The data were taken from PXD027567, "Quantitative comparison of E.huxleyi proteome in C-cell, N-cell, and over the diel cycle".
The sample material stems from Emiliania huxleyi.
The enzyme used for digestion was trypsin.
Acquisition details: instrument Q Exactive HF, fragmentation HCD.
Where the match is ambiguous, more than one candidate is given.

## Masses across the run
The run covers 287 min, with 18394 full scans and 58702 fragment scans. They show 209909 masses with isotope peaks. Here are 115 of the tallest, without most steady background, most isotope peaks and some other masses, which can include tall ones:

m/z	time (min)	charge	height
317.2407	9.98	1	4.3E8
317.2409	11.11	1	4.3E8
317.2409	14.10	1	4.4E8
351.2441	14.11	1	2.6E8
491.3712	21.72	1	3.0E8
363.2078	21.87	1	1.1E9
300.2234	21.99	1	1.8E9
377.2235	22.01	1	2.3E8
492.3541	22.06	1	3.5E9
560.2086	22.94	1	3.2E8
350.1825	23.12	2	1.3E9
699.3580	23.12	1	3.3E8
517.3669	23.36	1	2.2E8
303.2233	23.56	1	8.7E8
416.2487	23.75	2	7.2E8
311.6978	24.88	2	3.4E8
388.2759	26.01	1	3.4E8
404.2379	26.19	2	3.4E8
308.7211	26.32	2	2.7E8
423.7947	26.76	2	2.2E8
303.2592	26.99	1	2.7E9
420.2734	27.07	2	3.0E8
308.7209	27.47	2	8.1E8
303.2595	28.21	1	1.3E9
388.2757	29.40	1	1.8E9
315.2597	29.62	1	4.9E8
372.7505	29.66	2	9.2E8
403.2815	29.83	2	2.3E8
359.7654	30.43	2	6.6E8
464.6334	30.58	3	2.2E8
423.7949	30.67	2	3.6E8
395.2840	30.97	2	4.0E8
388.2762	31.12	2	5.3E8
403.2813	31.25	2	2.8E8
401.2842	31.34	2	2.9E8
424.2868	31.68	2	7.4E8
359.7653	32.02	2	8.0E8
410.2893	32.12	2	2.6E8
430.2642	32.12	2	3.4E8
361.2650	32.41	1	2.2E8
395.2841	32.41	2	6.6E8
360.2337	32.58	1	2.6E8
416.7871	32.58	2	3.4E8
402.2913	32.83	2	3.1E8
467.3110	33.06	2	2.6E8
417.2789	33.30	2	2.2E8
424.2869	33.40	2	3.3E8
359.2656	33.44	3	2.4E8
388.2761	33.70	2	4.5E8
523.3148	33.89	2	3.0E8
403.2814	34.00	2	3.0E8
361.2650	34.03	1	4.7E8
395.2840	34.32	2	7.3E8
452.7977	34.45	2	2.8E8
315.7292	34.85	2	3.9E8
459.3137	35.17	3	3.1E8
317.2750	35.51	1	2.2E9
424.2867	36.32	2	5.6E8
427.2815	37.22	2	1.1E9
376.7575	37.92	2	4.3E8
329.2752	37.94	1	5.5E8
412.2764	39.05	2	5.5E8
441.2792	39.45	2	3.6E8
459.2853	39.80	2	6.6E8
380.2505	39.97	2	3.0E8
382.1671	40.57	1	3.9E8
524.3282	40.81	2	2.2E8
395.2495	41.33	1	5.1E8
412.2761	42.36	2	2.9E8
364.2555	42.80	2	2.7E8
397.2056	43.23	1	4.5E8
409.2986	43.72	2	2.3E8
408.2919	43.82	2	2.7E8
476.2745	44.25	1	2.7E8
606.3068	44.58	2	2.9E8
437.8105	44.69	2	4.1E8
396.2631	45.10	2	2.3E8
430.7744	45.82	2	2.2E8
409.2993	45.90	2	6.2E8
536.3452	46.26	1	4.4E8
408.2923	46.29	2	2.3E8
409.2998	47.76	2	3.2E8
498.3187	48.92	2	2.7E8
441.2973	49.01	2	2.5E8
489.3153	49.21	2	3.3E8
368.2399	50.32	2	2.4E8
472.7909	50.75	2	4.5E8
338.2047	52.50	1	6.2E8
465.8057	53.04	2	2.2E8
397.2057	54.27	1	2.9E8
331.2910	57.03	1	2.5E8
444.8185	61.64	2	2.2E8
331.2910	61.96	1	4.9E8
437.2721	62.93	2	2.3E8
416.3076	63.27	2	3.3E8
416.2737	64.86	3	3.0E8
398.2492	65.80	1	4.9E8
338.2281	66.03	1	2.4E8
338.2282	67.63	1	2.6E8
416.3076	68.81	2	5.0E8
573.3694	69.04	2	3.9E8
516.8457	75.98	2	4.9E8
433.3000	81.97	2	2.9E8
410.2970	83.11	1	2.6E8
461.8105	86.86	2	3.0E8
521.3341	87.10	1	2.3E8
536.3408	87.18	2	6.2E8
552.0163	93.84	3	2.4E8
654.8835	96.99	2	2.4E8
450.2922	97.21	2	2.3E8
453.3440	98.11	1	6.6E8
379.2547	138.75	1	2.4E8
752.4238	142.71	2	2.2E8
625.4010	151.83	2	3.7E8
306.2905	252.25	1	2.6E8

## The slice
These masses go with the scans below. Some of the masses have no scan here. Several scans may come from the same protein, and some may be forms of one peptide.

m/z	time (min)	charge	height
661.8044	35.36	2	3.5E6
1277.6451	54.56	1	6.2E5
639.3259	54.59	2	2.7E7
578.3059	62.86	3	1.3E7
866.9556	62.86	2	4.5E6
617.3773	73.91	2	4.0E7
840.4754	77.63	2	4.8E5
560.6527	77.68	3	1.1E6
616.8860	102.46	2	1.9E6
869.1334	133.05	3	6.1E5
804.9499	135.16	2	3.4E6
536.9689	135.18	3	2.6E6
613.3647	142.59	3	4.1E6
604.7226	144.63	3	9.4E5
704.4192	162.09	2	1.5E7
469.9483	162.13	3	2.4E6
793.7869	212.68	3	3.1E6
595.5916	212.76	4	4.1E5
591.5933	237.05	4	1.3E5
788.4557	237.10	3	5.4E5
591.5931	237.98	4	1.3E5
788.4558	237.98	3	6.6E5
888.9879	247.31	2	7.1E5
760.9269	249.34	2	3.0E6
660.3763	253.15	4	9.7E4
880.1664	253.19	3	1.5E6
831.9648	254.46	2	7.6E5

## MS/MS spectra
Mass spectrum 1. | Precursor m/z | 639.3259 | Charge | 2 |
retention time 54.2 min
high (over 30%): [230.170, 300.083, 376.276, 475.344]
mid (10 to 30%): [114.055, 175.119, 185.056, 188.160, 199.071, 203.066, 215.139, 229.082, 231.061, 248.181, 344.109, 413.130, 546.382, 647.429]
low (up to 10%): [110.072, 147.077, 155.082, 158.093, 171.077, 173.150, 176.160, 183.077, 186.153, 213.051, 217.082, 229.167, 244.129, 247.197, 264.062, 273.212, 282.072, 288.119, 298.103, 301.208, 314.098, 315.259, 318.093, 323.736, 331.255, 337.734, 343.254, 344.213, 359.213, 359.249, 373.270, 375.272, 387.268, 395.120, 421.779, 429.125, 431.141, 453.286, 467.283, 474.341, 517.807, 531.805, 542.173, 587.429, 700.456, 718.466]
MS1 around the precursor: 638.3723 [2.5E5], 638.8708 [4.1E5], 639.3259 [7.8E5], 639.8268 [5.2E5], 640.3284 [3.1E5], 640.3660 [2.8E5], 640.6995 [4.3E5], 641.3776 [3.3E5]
Annotation: b1 114.055; b2 229.082; cleaved tag 230.170; internal-ATA 244.129; internal-SEA 288.119; internal-DDS-H2O 300.083; internal-DDS 318.093; b3 344.109; y1-NH3 359.249; y1 376.276; b4-H2O 413.130; b4 431.141; y2 475.344; b5-H2O 542.173; y3 546.382; y4 647.429; y5-H2O 700.456; y5 718.466
Proposed sequence: (+42.01)-ADDSEATAVK(+229.16)
ID confidence: very high, 99%
Could also be: none found
Protein: SKP1-like protein (EMIHUDRAFT_434598, R1ERE6)

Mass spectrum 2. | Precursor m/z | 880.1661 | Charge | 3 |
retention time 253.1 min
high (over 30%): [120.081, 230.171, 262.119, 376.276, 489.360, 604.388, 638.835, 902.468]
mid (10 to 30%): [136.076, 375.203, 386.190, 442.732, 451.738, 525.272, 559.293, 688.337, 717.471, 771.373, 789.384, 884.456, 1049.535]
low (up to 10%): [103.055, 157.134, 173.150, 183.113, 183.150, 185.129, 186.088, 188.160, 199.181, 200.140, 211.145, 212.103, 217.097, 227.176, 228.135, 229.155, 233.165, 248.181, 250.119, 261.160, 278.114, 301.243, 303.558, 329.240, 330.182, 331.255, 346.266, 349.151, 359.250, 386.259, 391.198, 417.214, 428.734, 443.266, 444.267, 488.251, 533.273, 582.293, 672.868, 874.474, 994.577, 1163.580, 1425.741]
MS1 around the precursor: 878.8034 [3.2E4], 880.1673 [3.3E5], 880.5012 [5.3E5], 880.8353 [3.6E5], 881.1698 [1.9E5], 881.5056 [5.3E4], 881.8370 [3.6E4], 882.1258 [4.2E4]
Annotation: F immonium 120.081; Y immonium 136.076; internal-LA-CO 157.134; internal-LA 185.129; internal-AN 186.088; internal-LI-CO 199.181; internal-NL-CO 200.140; internal-LI 227.176; internal-NL 228.135; cleaved tag 230.171; internal-LF-CO 233.165; internal-NY-CO 250.119; internal-LF 261.160; internal-FN 262.119; internal-NY 278.114; a1 301.243; b1 329.240; internal-ANY 349.151; y1-NH3 359.250; internal-LFN 375.203; y1 376.276; internal-NYL 391.198; b2 444.267; y2 489.360; b3 559.293; y3 604.388; b4 688.337; y4 717.471; b5-H2O 771.373; b5 789.384; a6 874.474; b6-H2O 884.456; b6 902.468; y6 994.577; b7 1049.535; b8 1163.580
Proposed sequence: (+229.16)-VDDETLFNLILAANYLDIK(+229.16)
ID confidence: very high, 99%
Could also be: none found
Protein: SKP1-like protein (EMIHUDRAFT_434598, R1ERE6)

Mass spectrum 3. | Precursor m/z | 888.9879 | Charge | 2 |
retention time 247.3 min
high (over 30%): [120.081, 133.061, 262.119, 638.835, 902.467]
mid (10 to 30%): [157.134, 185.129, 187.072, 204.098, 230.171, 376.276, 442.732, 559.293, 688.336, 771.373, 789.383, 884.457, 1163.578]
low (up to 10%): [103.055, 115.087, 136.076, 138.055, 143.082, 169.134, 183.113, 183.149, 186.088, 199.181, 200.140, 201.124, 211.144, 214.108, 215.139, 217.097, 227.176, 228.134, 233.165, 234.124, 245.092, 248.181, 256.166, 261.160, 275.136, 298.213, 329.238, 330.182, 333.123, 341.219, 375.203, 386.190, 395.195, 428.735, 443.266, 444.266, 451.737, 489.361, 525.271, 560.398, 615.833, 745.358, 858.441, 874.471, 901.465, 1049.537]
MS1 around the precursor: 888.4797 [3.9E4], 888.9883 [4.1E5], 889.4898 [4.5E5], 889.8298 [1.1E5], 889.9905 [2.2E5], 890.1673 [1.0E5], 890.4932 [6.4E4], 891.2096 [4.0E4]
Compared with scan 2, the neutral mass is about 861.52 Da lighter. The peaks in common include that scan's b1, b2, b3, b4, b5, b6, b7 and b8. Moved by the same mass: that scan's y6 to 133.061 (y1 here).
Annotation: internal-AA-CO 115.087; F immonium 120.081; y1 133.061; internal-AA 143.082; internal-LA-CO 157.134; internal-LA 185.129; y2-H2O 186.088; y2-NH3 187.072; internal-LI-CO 199.181; internal-NL-CO 200.140; y2 204.098; internal-TL 215.139; internal-LI 227.176; internal-NL 228.134; cleaved tag 230.171; internal-LF-CO 233.165; internal-FN-CO 234.124; internal-LAA 256.166; internal-LF 261.160; internal-FN 262.119; y3 275.136; internal-ILA 298.213; b1 329.238; internal-NLI 341.219; internal-LFN 375.203; b2 444.266; b3 559.293; b4 688.336; b5-H2O 771.373; b5 789.383; a6 874.471; b6-H2O 884.457; b6 902.467; b7 1049.537; b8 1163.578
Proposed sequence: (+229.16)-VDDETLFNLILAAN
ID confidence: very high, 99%
Could also be: none found
Protein: SKP1-like protein (EMIHUDRAFT_434598, R1ERE6)

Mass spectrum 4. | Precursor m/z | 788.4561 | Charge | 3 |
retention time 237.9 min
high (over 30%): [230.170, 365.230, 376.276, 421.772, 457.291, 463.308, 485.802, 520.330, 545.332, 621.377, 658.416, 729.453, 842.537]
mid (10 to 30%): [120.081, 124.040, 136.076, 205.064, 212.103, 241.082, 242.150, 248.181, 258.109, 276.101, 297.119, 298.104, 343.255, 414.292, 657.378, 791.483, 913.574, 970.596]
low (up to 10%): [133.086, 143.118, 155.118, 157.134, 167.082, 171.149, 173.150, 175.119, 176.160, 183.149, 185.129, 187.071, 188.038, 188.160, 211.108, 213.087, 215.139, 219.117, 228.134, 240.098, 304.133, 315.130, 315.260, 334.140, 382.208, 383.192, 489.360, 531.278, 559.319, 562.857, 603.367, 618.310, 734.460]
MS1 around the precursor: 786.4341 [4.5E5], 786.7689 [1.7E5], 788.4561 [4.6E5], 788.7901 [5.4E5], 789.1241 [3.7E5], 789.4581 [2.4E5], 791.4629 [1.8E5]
Annotation: internal-IA-CO 157.134; internal-IA 185.129; internal-EG 187.071; internal-GM(+15.99) 205.064; internal-IT 215.139; internal-VQ 228.134; cleaved tag 230.170; internal-QE-H2O 240.098; internal-IAG 242.150; internal-QE 258.109; internal-AGM(+15.99) 276.101; internal-QEG-H2O 297.119; internal-GM(+15.99)V 304.133; internal-QEG 315.130; a1 315.260; b1 343.255; y1 376.276; b2 414.292; y2 463.308; y3 520.330; b3 545.332; y4-H2O 603.367; y4 621.377; b4 658.416; b5 729.453; y5 734.460; y6 791.483; b6 842.537; b7 913.574; b8 970.596
Proposed sequence: (+229.16)-LAMIAIAGM(+15.99)VVQEGITGSK(+229.16)
ID confidence: very high, 99%
Could also be: none found
Protein: Light harvesting protein (EHUX00137_LOCUS12214, A0A7S3S207)

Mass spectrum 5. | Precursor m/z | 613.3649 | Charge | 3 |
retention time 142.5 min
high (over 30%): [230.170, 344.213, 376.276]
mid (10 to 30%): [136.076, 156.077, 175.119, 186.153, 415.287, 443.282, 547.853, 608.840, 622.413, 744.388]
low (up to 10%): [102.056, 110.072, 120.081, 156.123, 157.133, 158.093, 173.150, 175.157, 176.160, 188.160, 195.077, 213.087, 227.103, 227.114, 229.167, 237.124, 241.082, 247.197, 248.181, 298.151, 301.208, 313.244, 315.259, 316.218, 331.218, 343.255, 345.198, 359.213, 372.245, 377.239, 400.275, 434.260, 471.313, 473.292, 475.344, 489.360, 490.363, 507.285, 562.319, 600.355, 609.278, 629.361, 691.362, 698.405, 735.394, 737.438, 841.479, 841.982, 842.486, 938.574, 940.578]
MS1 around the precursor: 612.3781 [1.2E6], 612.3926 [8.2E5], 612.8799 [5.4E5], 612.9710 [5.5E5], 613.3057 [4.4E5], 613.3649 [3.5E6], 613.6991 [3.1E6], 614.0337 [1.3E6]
Annotation: F immonium 120.081; cleaved tag 230.170; a1 316.218; b1 344.213; y1 376.276; a2 415.287; b2 443.282; y2 475.344; y5++ 547.853; b6++ 608.840; y3 622.413; b3 629.361; y7++ 698.405; y4 737.438; b4 744.388
Proposed sequence: (+229.16)-NVWDK(+229.16)DFVK(+229.16)
ID confidence: very high, 99%
Could also be: none found
Protein: SKP1-like protein (EMIHUDRAFT_434598, R1ERE6)

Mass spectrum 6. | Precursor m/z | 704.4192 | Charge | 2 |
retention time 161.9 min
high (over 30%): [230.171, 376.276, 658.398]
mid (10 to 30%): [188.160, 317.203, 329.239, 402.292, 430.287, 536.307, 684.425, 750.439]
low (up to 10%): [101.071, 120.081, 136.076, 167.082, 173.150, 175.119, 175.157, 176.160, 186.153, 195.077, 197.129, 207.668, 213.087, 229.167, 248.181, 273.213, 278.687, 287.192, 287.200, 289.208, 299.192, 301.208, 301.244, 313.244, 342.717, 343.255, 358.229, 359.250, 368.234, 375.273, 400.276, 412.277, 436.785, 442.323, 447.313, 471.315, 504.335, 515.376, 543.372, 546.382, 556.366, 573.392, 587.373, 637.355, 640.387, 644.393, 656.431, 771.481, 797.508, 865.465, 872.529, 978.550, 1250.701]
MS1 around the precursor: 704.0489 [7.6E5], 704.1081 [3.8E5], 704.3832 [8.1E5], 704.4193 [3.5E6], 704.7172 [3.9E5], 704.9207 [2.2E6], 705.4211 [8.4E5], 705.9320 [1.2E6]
Annotation: cleaved tag 230.171; a1 289.208; b1 317.203; y1-NH3 359.250; y1 376.276; a2 402.292; b2-H2O 412.277; b2 430.287; a3 515.376; y2 536.307; b3 543.372; y3 637.355; b4-H2O 640.387; b4 658.398; y4 750.439; b5 771.481; y5 865.465; b6 872.529; y6 978.550
Proposed sequence: (+229.16)-SLLDLTC(+57.02)K(+229.16)
ID confidence: very high, 99%
Could also be: none found
Protein: SKP1-like protein (EMIHUDRAFT_434598, R1ERE6)

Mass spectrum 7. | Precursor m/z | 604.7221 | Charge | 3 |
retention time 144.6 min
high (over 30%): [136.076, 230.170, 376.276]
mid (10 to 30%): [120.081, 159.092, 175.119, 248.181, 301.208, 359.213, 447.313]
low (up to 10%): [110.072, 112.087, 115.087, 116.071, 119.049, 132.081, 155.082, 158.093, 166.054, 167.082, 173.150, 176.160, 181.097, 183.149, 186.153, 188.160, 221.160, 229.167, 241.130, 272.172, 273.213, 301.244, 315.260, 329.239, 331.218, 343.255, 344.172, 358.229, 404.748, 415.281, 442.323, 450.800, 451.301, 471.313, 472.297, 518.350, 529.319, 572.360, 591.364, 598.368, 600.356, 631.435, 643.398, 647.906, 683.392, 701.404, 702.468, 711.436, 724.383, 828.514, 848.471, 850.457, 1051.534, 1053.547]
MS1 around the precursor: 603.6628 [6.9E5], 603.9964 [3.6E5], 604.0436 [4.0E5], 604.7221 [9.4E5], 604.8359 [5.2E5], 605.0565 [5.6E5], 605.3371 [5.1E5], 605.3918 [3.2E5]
Annotation: R-NH3 immonium 112.087; cleaved tag 230.170; a1 273.213; b1 301.208; b2 358.229; y1 376.276; b6-NH3++ 404.748; y2 447.313; b3 471.313; y3 518.350; b4 572.360; b10++ 591.364; y4 631.435; b11++ 647.906; y5 702.468; b5-NH3 711.436
Proposed sequence: (+229.16)-AGLTRPIATALAAK(+229.16)
ID confidence: very high, 99%
Could also be: none found
Protein: Pyrroline-5-carboxylate reductase (EMIHUDRAFT_349043, R1FQS2)

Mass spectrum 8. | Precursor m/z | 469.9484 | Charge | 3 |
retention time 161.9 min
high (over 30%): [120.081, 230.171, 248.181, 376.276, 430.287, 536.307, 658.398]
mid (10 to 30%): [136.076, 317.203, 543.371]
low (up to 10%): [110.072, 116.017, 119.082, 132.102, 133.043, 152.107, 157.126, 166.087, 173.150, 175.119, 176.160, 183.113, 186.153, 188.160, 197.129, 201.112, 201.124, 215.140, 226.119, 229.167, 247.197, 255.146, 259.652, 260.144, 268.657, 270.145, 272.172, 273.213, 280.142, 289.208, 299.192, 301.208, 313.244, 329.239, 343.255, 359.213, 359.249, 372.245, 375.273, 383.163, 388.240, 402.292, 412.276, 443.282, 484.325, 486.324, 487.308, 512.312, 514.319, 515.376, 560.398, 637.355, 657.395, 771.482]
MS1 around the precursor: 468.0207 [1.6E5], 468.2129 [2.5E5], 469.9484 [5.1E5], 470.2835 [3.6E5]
Same neutral mass as scan 6, at another charge and at about the same time. The peaks in common include that scan's b1, b2, b3, b4, b5, y1, y2 and y3.
Annotation: C(cam) immonium 133.043; internal-LT-H2O 197.129; internal-LT 215.140; cleaved tag 230.171; y2-NH3++ 260.144; y2++ 268.657; a1 289.208; b1 317.203; y1-NH3 359.249; y1 376.276; a2 402.292; b2-H2O 412.276; b2 430.287; a3 515.376; y2 536.307; b3 543.371; y3 637.355; b4 658.398; b5 771.482
Proposed sequence: (+229.16)-SLLDLTC(+57.02)K(+229.16)
ID confidence: very high, 99%
Could also be: none found
Protein: SKP1-like protein (EMIHUDRAFT_434598, R1ERE6)

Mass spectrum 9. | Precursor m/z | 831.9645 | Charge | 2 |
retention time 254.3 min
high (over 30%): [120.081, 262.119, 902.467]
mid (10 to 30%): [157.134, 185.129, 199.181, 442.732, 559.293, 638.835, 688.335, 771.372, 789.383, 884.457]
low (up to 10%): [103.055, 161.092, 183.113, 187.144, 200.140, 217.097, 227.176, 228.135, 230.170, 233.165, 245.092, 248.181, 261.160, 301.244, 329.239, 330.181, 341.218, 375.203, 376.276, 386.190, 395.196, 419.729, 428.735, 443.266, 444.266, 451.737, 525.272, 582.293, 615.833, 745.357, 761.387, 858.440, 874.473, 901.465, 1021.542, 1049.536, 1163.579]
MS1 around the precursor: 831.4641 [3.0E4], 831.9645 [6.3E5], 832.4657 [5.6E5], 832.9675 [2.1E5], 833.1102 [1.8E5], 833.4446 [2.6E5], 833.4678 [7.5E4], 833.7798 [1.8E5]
Relative to scan 3, the neutral mass is about 114.05 Da lighter. The peaks in common include scan 3's b1, b2, b3, b4, b5, b6, b7 and b8. Moved by the same mass: scan 3's y3 to 161.092 (y2 here).
Annotation: F immonium 120.081; internal-LA-CO 157.134; y2 161.092; internal-LA 185.129; internal-LI-CO 199.181; internal-NL-CO 200.140; internal-LI 227.176; internal-NL 228.135; cleaved tag 230.170; internal-LF-CO 233.165; internal-LF 261.160; internal-FN 262.119; a1 301.244; b1 329.239; internal-NLI 341.218; internal-LFN 375.203; b2 444.266; b3 559.293; b4 688.335; a5 761.387; b5-H2O 771.372; b5 789.383; a6 874.473; b6-H2O 884.457; b6 902.467; a7 1021.542; b7 1049.536; b8 1163.579
Proposed sequence: (+229.16)-VDDETLFNLILAA
ID confidence: very high, 99%
Could also be: none found
Protein: SKP1-like protein (EMIHUDRAFT_434598, R1ERE6)

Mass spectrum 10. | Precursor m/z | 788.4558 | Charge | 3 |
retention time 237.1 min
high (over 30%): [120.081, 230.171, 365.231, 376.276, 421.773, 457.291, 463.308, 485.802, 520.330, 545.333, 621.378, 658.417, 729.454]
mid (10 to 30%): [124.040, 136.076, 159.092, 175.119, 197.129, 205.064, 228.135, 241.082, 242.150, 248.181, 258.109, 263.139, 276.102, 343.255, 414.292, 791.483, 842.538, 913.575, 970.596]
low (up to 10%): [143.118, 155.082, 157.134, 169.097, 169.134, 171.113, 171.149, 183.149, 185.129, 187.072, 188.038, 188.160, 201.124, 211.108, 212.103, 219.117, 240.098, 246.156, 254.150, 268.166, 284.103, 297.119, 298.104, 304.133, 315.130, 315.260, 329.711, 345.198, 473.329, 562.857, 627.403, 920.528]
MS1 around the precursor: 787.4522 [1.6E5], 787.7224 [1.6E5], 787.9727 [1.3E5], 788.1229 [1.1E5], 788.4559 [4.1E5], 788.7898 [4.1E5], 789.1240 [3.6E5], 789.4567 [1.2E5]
Same precursor as scan 4. Shared peaks include that scan's b6, b7, b8, y1, y2, y3, y4 and y6.
Annotation: internal-GI-CO 143.118; internal-IA-CO 157.134; internal-GI 171.113; internal-IA 185.129; internal-EG 187.072; internal-GM(+15.99) 205.064; internal-VQ 228.135; cleaved tag 230.171; internal-QE-H2O 240.098; internal-IAG 242.150; internal-QE 258.109; internal-AGM(+15.99) 276.102; internal-QEG-H2O 297.119; internal-GM(+15.99)V 304.133; internal-QEG 315.130; a1 315.260; b1 343.255; y1 376.276; b2 414.292; y2 463.308; y3 520.330; b3 545.333; y4 621.378; b4 658.417; b5 729.454; y6 791.483; b6 842.538; b7 913.575; y7 920.528; b8 970.596
Proposed sequence: (+229.16)-LAMIAIAGM(+15.99)VVQEGITGSK(+229.16)
ID confidence: very high, 99%
Could also be: none found
Protein: Light harvesting protein (EHUX00137_LOCUS12214, A0A7S3S207)

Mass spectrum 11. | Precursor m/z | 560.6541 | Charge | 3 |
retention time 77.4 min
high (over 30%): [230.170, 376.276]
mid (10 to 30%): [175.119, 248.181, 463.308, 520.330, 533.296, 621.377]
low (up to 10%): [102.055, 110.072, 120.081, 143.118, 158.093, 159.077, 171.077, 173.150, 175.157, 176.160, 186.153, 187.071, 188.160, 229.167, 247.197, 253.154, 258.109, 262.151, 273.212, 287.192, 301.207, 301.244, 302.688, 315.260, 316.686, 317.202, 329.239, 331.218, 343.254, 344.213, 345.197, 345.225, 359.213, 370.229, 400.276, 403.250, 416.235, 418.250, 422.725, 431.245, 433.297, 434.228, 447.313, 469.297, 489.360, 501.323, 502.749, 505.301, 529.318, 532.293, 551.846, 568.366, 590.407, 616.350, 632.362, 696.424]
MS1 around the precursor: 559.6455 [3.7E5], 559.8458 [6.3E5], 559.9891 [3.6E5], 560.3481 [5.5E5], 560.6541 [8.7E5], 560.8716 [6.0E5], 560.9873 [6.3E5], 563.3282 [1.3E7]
Against scan 10, the neutral mass is about 683.41 Da lighter. Shared peaks include that scan's y1, y2, y3 and y4. Moved by the same mass: scan 10's b8 to 287.192 (b1 here).
Annotation: E immonium 102.055; cleaved tag 230.170; b1 287.192; b2-CH4SO 370.229; y1 376.276; b2 434.228; y2 463.308; b3-CH4SO 469.297; a3 505.301; y3 520.330; b3 533.296; b4-CH4SO 568.366; y4 621.377; b4 632.362; b5-CH4SO 696.424
Proposed sequence: (+229.16)-GM(+15.99)VVQEGITGSK(+229.16)
ID confidence: very high, 99%
Could also be: none found
Protein: Light harvesting protein (EHUX00137_LOCUS12214, A0A7S3S207)

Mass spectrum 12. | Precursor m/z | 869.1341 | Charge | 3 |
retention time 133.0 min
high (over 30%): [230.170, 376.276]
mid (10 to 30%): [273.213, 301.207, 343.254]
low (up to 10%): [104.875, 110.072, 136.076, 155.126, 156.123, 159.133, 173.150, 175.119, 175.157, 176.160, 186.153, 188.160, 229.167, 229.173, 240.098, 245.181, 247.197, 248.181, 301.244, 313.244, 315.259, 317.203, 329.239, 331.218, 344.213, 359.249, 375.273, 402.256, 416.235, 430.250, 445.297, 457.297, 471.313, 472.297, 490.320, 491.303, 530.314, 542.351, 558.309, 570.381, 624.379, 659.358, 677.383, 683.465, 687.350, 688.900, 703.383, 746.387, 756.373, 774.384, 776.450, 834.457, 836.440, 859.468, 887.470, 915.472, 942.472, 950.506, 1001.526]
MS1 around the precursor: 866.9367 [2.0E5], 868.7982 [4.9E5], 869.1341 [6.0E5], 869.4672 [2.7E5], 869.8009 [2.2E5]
Annotation: cleaved tag 230.170; a1 273.213; b1 301.207; y1-NH3 359.249; y1 376.276; a2 402.256; b2 430.250; y2 491.303; a3 530.314; b3 558.309; y6++ 624.379; a4 659.358; y3 677.383; b4 687.350; y7++ 688.900; a5 746.387; b5-H2O 756.373; b5 774.384; y4 776.450; y10++ 859.468; b6 887.470; internal-PEDEK(+229.16)N 942.472
Proposed sequence: (+229.16)-AEQESLPEDEK(+229.16)NVWDK(+229.16) via the M+1 peak
ID confidence: very high, 99%
Could also be: none found
Protein: SKP1-like protein (EMIHUDRAFT_434598, R1ERE6)

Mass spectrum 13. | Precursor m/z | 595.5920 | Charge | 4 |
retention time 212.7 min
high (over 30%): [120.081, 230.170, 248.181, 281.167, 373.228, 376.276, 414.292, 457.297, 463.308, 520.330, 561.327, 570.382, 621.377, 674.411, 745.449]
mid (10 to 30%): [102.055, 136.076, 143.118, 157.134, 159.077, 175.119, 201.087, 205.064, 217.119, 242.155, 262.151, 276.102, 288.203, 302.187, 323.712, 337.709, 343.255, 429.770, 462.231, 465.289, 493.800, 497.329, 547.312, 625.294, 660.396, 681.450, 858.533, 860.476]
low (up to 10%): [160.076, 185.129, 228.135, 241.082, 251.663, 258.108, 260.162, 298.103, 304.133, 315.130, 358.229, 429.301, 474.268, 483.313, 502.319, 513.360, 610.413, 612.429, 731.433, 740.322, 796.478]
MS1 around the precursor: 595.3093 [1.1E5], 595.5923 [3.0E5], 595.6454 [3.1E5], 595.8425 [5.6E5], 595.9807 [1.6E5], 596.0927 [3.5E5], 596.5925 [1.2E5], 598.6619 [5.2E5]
Relative to scan 4, this peptide measures about 15.99 Da heavier. Recurring here: that scan's b1, b2, y1, y2, y3 and y4. Shifted by that mass: scan 4's b3 to 561.327, b4 to 674.411, b5 to 745.449, b6 to 858.533.
Annotation: E immonium 102.055; cleaved tag 230.170; y3-H2O++ 251.663; internal-AGM(+15.99) 276.102; y4-H2O++ 302.187; internal-GM(+15.99)V 304.133; internal-QEG 315.130; b1 343.255; y1 376.276; b2 414.292; y2 463.308; b3-CH4SO 497.329; y3-H2O 502.319; y3 520.330; b3 561.327; b4-CH4SO 610.413; y4 621.377; b4 674.411; b5-CH4SO 681.450; b5 745.449; b6 858.533
Proposed sequence: (+229.16)-LAM(+15.99)IAIAGM(+15.99)VVQEGITGSK(+229.16)
ID confidence: very high, 99%
Could also be: none found
Protein: Light harvesting protein (EHUX00137_LOCUS12214, A0A7S3S207)

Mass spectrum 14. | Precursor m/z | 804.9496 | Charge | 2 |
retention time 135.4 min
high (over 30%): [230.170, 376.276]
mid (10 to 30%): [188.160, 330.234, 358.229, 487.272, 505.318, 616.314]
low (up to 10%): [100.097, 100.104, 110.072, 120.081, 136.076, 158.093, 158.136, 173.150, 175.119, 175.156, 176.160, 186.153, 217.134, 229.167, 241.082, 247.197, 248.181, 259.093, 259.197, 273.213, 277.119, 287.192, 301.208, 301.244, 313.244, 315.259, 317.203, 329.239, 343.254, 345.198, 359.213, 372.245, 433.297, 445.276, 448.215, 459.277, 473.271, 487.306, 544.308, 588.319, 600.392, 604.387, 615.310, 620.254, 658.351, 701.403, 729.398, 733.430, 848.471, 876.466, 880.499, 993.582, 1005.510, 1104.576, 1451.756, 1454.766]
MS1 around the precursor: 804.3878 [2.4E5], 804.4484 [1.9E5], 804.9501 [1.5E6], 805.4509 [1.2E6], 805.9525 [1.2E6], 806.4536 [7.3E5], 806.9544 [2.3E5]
Annotation: F immonium 120.081; cleaved tag 230.170; internal-EE-H2O 241.082; internal-EE 259.093; internal-FE 277.119; a1 330.234; b1 358.229; y1 376.276; a2 459.277; b2 487.272; y2-H2O 487.306; y2 505.318; a3 588.319; y3 604.387; b3 616.314; a4 701.403; b4 729.398; y4 733.430; a5 848.471; b5 876.466; y5 880.499; y6 993.582; b6 1005.510; b7 1104.576
Proposed sequence: (+229.16)-QEEIFEVEK(+229.16)
ID confidence: very high, 99%
Could also be: none found
Protein: SKP1-like protein (EMIHUDRAFT_434598, R1ERE6)

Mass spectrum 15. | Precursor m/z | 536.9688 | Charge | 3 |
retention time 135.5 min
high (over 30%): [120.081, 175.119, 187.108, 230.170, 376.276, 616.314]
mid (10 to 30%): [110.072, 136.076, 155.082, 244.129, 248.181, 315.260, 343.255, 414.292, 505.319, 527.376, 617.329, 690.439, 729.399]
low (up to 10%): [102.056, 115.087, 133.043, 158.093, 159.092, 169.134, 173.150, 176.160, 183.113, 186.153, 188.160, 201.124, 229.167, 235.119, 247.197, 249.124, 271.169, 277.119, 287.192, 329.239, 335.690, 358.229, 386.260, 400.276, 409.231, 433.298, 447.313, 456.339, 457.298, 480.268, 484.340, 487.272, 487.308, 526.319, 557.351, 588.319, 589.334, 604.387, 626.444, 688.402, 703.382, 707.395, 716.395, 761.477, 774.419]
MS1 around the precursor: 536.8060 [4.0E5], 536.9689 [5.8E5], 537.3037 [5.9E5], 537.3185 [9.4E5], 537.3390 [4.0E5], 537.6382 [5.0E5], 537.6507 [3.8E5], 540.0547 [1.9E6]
Same neutral mass as scan 14, in a different charge state and at about the same time. Recurring here: that scan's b1, b2, b3, b4, y1, y2 and y3.
Annotation: E immonium 102.056; F immonium 120.081; cleaved tag 230.170; b1 358.229; y1 376.276; b2 487.272; y2-H2O 487.308; y2 505.319; a3 588.319; y3 604.387; b3 616.314; y8-H2O++ 617.329; b4 729.399
Proposed sequence: (+229.16)-QEEIFEVEK(+229.16)
ID confidence: very high, 99%
Could also be: none found
Protein: SKP1-like protein (EMIHUDRAFT_434598, R1ERE6)
Likely interfering peptide: (+229.16)-LALYAAAGGIAPHR/3 at m/z 537.32, with y1 175.119; y3 409.231; b2 414.292; y4 480.268; b3 527.376; b4 690.439; y7 707.395; b5 761.477

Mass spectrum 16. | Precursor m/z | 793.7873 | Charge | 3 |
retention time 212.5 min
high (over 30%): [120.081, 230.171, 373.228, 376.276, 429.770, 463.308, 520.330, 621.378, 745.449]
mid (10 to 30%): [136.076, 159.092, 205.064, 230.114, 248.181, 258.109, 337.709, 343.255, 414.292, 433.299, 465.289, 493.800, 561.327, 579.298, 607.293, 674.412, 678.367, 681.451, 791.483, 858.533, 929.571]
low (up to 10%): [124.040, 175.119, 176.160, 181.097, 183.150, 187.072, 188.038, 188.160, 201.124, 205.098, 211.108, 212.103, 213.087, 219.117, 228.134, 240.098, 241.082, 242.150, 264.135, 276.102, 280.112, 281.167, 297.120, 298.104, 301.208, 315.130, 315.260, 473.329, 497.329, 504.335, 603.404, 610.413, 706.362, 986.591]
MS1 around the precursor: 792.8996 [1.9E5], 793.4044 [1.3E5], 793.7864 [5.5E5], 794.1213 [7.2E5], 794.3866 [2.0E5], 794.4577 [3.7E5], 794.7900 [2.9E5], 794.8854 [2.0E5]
The same neutral mass as scan 13, in a different charge state and at about the same time. The peaks in common include that scan's b3, b4, b5, b6, y1, y2, y3 and y4.
Annotation: cleaved tag 230.171; internal-IAG 242.150; internal-AGM(+15.99) 276.102; internal-QEG-H2O 297.120; internal-QEG 315.130; a1 315.260; b1 343.255; y1 376.276; b2 414.292; y2 463.308; b3-CH4SO 497.329; y3 520.330; b3 561.327; b4-CH4SO 610.413; y4 621.378; b4 674.412; b5-CH4SO 681.451; b5 745.449; y6 791.483; b6 858.533; b7 929.571; b8 986.591
Proposed sequence: (+229.16)-LAM(+15.99)IAIAGM(+15.99)VVQEGITGSK(+229.16)
ID confidence: very high, 99%
Could also be: none found
Protein: Light harvesting protein (EHUX00137_LOCUS12214, A0A7S3S207)

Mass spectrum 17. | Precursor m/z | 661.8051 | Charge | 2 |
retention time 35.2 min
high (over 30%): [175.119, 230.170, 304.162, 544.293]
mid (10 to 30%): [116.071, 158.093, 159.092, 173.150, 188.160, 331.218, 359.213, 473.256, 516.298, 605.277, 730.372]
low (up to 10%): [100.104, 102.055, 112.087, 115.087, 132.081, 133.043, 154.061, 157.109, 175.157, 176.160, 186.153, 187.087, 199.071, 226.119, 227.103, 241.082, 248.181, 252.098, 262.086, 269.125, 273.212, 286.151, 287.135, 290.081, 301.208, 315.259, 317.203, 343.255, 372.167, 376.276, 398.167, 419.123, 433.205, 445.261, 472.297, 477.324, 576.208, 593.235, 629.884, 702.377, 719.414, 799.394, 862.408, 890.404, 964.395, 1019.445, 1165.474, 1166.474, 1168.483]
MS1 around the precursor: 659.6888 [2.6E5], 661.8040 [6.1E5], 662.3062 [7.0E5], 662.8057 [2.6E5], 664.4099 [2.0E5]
Annotation: E immonium 102.055; R-NH3 immonium 112.087; C(cam) immonium 133.043; y1-H2O 157.109; y1-NH3 158.093; W immonium 159.092; y1 175.119; cleaved tag 230.170; internal-C(+57.02)E-CO 262.086; y2-H2O 286.151; y2-NH3 287.135; internal-C(+57.02)E 290.081; y2 304.162; a1 331.218; b1 359.213; internal-NAW 372.167; internal-C(+57.02)EE 419.123; y3 433.205; a2 445.261; b2 473.256; a3 516.298; b3 544.293; y4-NH3 576.208; y4 593.235; a4 702.377; b4 730.372; a5 862.408; b5 890.404; y7 964.395; b6 1019.445
Proposed sequence: (+229.16)-ENAWC(+57.02)EER
ID confidence: very high, 99%
Could also be: none found
Protein: SKP1-like protein (EMIHUDRAFT_434598, R1ERE6)

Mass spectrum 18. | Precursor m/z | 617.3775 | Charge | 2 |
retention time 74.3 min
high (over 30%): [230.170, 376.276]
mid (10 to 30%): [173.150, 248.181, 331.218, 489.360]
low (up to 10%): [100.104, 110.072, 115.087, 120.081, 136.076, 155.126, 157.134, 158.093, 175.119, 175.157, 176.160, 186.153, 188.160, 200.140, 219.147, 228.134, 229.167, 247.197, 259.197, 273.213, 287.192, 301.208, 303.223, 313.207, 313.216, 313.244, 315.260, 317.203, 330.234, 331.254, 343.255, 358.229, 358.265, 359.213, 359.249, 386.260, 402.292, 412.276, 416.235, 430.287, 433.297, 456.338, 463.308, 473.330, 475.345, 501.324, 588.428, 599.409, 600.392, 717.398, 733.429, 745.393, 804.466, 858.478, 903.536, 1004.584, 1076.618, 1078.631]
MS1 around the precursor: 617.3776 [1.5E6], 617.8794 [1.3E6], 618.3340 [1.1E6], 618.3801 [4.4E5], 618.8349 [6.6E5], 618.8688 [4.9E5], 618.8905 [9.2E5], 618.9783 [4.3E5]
Annotation: cleaved tag 230.170; a1 303.223; b1 331.218; y1-H2O 358.265; y1-NH3 359.249; y1 376.276; a2 402.292; b2-H2O 412.276; b2 430.287; a3 473.330; y2 489.360; b3 501.324; y3-H2O 600.392; a5 717.398; y4 733.429; b5 745.393; y5 804.466; b6 858.478; y6 903.536
Proposed sequence: (+229.16)-TVADEIK(+229.16)
ID confidence: high, 95%
Could also be: none found
Protein: SKP1-like protein (EMIHUDRAFT_434598, R1ERE6)

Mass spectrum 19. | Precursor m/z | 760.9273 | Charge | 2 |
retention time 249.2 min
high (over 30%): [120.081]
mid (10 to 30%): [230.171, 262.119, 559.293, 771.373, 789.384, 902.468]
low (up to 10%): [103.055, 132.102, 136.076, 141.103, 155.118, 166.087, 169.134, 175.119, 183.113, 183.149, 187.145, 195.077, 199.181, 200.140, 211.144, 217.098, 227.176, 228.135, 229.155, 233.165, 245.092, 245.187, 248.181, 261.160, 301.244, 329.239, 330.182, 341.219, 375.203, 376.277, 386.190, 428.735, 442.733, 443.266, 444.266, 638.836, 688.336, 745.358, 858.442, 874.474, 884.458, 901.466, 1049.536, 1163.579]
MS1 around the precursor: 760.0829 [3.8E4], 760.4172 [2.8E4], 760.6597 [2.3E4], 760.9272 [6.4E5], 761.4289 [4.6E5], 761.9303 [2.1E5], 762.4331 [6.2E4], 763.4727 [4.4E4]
Relative to scan 9, this peptide measures about 142.07 Da lighter. Shared peaks include scan 9's b1, b2, b3, b4, b5, b6, b7 and b8.
Annotation: F immonium 120.081; y1 132.102; internal-NL-CO 200.140; y2-H2O 227.176; internal-NL 228.135; cleaved tag 230.171; internal-LF-CO 233.165; y2 245.187; internal-LF 261.160; internal-FN 262.119; a1 301.244; b1 329.239; internal-NLI 341.219; internal-LFN 375.203; b2 444.266; b3 559.293; b4 688.336; b5-H2O 771.373; b5 789.384; a6 874.474; b6-H2O 884.458; b6 902.468; b7 1049.536; b8 1163.579
Proposed sequence: (+229.16)-VDDETLFNLIL
ID confidence: very high, 99%
Could also be: none found
Protein: SKP1-like protein (EMIHUDRAFT_434598, R1ERE6)

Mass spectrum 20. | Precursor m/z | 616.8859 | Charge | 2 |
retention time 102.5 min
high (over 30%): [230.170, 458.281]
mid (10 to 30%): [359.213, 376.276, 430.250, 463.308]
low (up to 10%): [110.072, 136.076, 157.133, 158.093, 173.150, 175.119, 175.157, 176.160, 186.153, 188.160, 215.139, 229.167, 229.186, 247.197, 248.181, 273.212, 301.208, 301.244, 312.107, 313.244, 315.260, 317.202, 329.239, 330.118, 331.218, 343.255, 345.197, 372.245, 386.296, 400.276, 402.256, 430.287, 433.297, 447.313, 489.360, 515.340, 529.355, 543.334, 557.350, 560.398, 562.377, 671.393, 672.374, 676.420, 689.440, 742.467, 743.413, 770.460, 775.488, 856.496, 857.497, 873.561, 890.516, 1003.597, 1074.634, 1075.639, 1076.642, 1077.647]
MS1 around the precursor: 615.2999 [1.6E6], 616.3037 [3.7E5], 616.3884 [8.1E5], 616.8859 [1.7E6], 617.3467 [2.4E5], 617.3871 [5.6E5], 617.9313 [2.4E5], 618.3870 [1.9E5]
Annotation: cleaved tag 230.170; a1 315.260; b1 343.255; y1 376.276; a2 430.287; b2 458.281; y2 463.308; a3 529.355; b3 557.350; y3 562.377; b4 671.393; y4 676.420; a5 742.467; b5 770.460; y5 775.488; b6 857.497; y6 890.516
Proposed sequence: (+229.16)-LDVNVSK(+229.16)
ID confidence: very high, 99%
Could also be: none found
Protein: DNA primase (EMIHUDRAFT_73048, R1D017)

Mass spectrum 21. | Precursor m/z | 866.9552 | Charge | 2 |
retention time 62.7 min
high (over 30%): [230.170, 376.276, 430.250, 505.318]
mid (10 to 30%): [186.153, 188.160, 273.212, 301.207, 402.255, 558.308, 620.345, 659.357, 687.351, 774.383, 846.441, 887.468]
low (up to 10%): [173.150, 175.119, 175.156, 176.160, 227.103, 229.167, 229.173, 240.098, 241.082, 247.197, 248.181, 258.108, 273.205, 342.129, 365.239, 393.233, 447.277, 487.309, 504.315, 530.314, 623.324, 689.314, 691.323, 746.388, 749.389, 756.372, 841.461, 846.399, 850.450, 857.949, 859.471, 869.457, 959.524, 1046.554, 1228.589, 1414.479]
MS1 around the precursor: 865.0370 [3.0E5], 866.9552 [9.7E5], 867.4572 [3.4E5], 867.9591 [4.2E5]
Annotation: internal-PE 227.103; cleaved tag 230.170; internal-EQ-H2O 240.098; internal-EQ 258.108; a1 273.212; b1 301.207; internal-PED 342.129; y1 376.276; a2 402.255; b2 430.250; y2-H2O 487.309; y2 505.318; a3 530.314; b3 558.308; y3 620.345; a4 659.357; b4 687.351; a5 746.388; y4 749.389; b5-H2O 756.372; b5 774.383; y5 846.441; p-H2O++ 857.949; a6 859.471; b6-H2O 869.457; b6 887.468; y6 959.524; y7 1046.554; b9 1228.589
Proposed sequence: (+229.16)-AEQESLPEDEK(+229.16)
ID confidence: very high, 99%
Could also be: none found
Protein: SKP1-like protein (EMIHUDRAFT_434598, R1ERE6)

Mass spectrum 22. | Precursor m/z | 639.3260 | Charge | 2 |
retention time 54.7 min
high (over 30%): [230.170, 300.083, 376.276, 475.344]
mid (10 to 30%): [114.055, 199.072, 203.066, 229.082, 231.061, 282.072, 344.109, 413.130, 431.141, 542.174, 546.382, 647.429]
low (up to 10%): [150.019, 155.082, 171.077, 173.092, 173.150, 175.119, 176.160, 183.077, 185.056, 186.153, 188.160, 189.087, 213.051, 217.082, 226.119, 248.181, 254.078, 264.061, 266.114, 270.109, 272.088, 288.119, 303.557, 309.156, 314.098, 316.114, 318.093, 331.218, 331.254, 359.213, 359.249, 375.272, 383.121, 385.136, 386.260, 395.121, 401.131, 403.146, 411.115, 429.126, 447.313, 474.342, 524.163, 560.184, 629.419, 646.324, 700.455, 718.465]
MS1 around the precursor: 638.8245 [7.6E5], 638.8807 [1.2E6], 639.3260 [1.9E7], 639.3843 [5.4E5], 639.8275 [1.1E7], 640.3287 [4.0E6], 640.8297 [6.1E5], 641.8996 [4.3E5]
Same precursor as scan 1. The peaks in common include that scan's b2, b3, b4, y1, y2, y3, y4 and y5.
Annotation: b1 114.055; internal-AT-H2O 155.082; internal-AT 173.092; internal-DS-H2O 185.056; internal-SE-CO 189.087; internal-SE-H2O 199.072; internal-DS 203.066; internal-SE 217.082; b2 229.082; cleaved tag 230.170; internal-DD 231.061; internal-SEA-H2O 270.109; internal-SEA 288.119; internal-DDS-H2O 300.083; a3 316.114; internal-DDS 318.093; b3 344.109; y1-NH3 359.249; y1 376.276; a4 403.146; b4-H2O 413.130; b4 431.141; y2 475.344; b5-H2O 542.174; y3 546.382; b5 560.184; y4-H2O 629.419; y4 647.429; y5-H2O 700.455; y5 718.465
Proposed sequence: (+42.01)-ADDSEATAVK(+229.16)
ID confidence: very high, 99%
Could also be: none found
Protein: SKP1-like protein (EMIHUDRAFT_434598, R1ERE6)

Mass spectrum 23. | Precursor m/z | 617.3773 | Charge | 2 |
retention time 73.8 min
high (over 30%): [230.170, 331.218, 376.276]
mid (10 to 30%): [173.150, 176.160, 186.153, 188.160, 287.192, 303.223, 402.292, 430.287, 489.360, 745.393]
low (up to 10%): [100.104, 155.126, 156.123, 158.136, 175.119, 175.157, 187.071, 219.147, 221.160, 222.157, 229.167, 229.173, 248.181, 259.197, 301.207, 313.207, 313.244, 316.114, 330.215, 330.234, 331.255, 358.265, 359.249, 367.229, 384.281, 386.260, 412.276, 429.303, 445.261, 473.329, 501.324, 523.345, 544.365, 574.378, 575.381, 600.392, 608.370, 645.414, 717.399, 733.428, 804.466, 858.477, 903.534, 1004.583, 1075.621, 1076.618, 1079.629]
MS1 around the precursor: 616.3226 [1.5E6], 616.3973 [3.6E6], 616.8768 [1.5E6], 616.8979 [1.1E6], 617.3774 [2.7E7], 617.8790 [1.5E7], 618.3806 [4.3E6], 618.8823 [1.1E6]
The same precursor as scan 18. Recurring here: scan 18's b3, b5, b6, y1, y2, y4, y5 and y6.
Annotation: internal-AD 187.071; cleaved tag 230.170; a1 303.223; internal-ADE 316.114; b1 331.218; y1-H2O 358.265; y1-NH3 359.249; y1 376.276; a2 402.292; b2-H2O 412.276; b2 430.287; a3 473.329; y2 489.360; b3 501.324; y3-H2O 600.392; p-H2O++ 608.370; a5 717.399; y4 733.428; b5 745.393; y5 804.466; b6 858.477; y6 903.534
Proposed sequence: (+229.16)-TVADEIK(+229.16)
ID confidence: high, 95%
Could also be: none found
Protein: SKP1-like protein (EMIHUDRAFT_434598, R1ERE6)

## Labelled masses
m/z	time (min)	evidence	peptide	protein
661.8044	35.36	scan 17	(+229.16)-ENAWC(+57.02)EER	SKP1-like protein (R1ERE6)
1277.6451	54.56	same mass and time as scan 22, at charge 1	(+42.01)-ADDSEATAVK(+229.16)	SKP1-like protein (R1ERE6)
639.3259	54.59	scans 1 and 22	(+42.01)-ADDSEATAVK(+229.16)	SKP1-like protein (R1ERE6)
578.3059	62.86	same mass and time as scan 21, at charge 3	(+229.16)-AEQESLPEDEK(+229.16)	SKP1-like protein (R1ERE6)
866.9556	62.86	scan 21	(+229.16)-AEQESLPEDEK(+229.16)	SKP1-like protein (R1ERE6)
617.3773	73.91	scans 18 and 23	(+229.16)-TVADEIK(+229.16)	SKP1-like protein (R1ERE6)
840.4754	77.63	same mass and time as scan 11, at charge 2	(+229.16)-GM(+15.99)VVQEGITGSK(+229.16)	Light harvesting protein (A0A7S3S207)
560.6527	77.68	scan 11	(+229.16)-GM(+15.99)VVQEGITGSK(+229.16)	Light harvesting protein (A0A7S3S207)
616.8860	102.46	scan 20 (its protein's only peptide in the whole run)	(+229.16)-LDVNVSK(+229.16)	DNA primase (R1D017) (rests on one peptide)
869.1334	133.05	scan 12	(+229.16)-AEQESLPEDEK(+229.16)NVWDK(+229.16) via the M+1 peak	SKP1-like protein (R1ERE6)
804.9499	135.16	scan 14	(+229.16)-QEEIFEVEK(+229.16)	SKP1-like protein (R1ERE6)
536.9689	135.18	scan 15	(+229.16)-QEEIFEVEK(+229.16)	SKP1-like protein (R1ERE6)
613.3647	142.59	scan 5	(+229.16)-NVWDK(+229.16)DFVK(+229.16)	SKP1-like protein (R1ERE6)
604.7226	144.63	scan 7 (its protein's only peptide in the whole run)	(+229.16)-AGLTRPIATALAAK(+229.16)	Pyrroline-5-carboxylate reductase (R1FQS2) (rests on one peptide)
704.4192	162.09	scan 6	(+229.16)-SLLDLTC(+57.02)K(+229.16)	SKP1-like protein (R1ERE6)
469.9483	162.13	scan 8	(+229.16)-SLLDLTC(+57.02)K(+229.16)	SKP1-like protein (R1ERE6)
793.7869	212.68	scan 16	(+229.16)-LAM(+15.99)IAIAGM(+15.99)VVQEGITGSK(+229.16)	Light harvesting protein (A0A7S3S207)
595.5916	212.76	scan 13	(+229.16)-LAM(+15.99)IAIAGM(+15.99)VVQEGITGSK(+229.16)	Light harvesting protein (A0A7S3S207)
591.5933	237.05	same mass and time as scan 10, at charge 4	(+229.16)-LAMIAIAGM(+15.99)VVQEGITGSK(+229.16)	Light harvesting protein (A0A7S3S207)
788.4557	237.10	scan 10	(+229.16)-LAMIAIAGM(+15.99)VVQEGITGSK(+229.16)	Light harvesting protein (A0A7S3S207)
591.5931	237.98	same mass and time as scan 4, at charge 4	(+229.16)-LAMIAIAGM(+15.99)VVQEGITGSK(+229.16)	Light harvesting protein (A0A7S3S207)
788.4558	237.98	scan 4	(+229.16)-LAMIAIAGM(+15.99)VVQEGITGSK(+229.16)	Light harvesting protein (A0A7S3S207)
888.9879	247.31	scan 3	(+229.16)-VDDETLFNLILAAN	SKP1-like protein (R1ERE6)
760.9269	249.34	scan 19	(+229.16)-VDDETLFNLIL	SKP1-like protein (R1ERE6)
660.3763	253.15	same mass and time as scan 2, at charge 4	(+229.16)-VDDETLFNLILAANYLDIK(+229.16)	SKP1-like protein (R1ERE6)
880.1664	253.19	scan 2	(+229.16)-VDDETLFNLILAANYLDIK(+229.16)	SKP1-like protein (R1ERE6)
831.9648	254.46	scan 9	(+229.16)-VDDETLFNLILAA	SKP1-like protein (R1ERE6)

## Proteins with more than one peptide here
- Scans 1, 2, 3, 5, 6, 8, 9, 12, 14, 15, 17, 18, 19, 21, 22 and 23: 12 peptides of SKP1-like protein (EMIHUDRAFT_434598, R1ERE6). These scans cover residues 2-11, 16-24, 69-122 and 150-157 of its 157 residues.
- Scans 4, 10, 11, 13 and 16: 2 peptides of Light harvesting protein (EHUX00137_LOCUS12214, A0A7S3S207). These scans cover residues 218-236 of its 238 residues.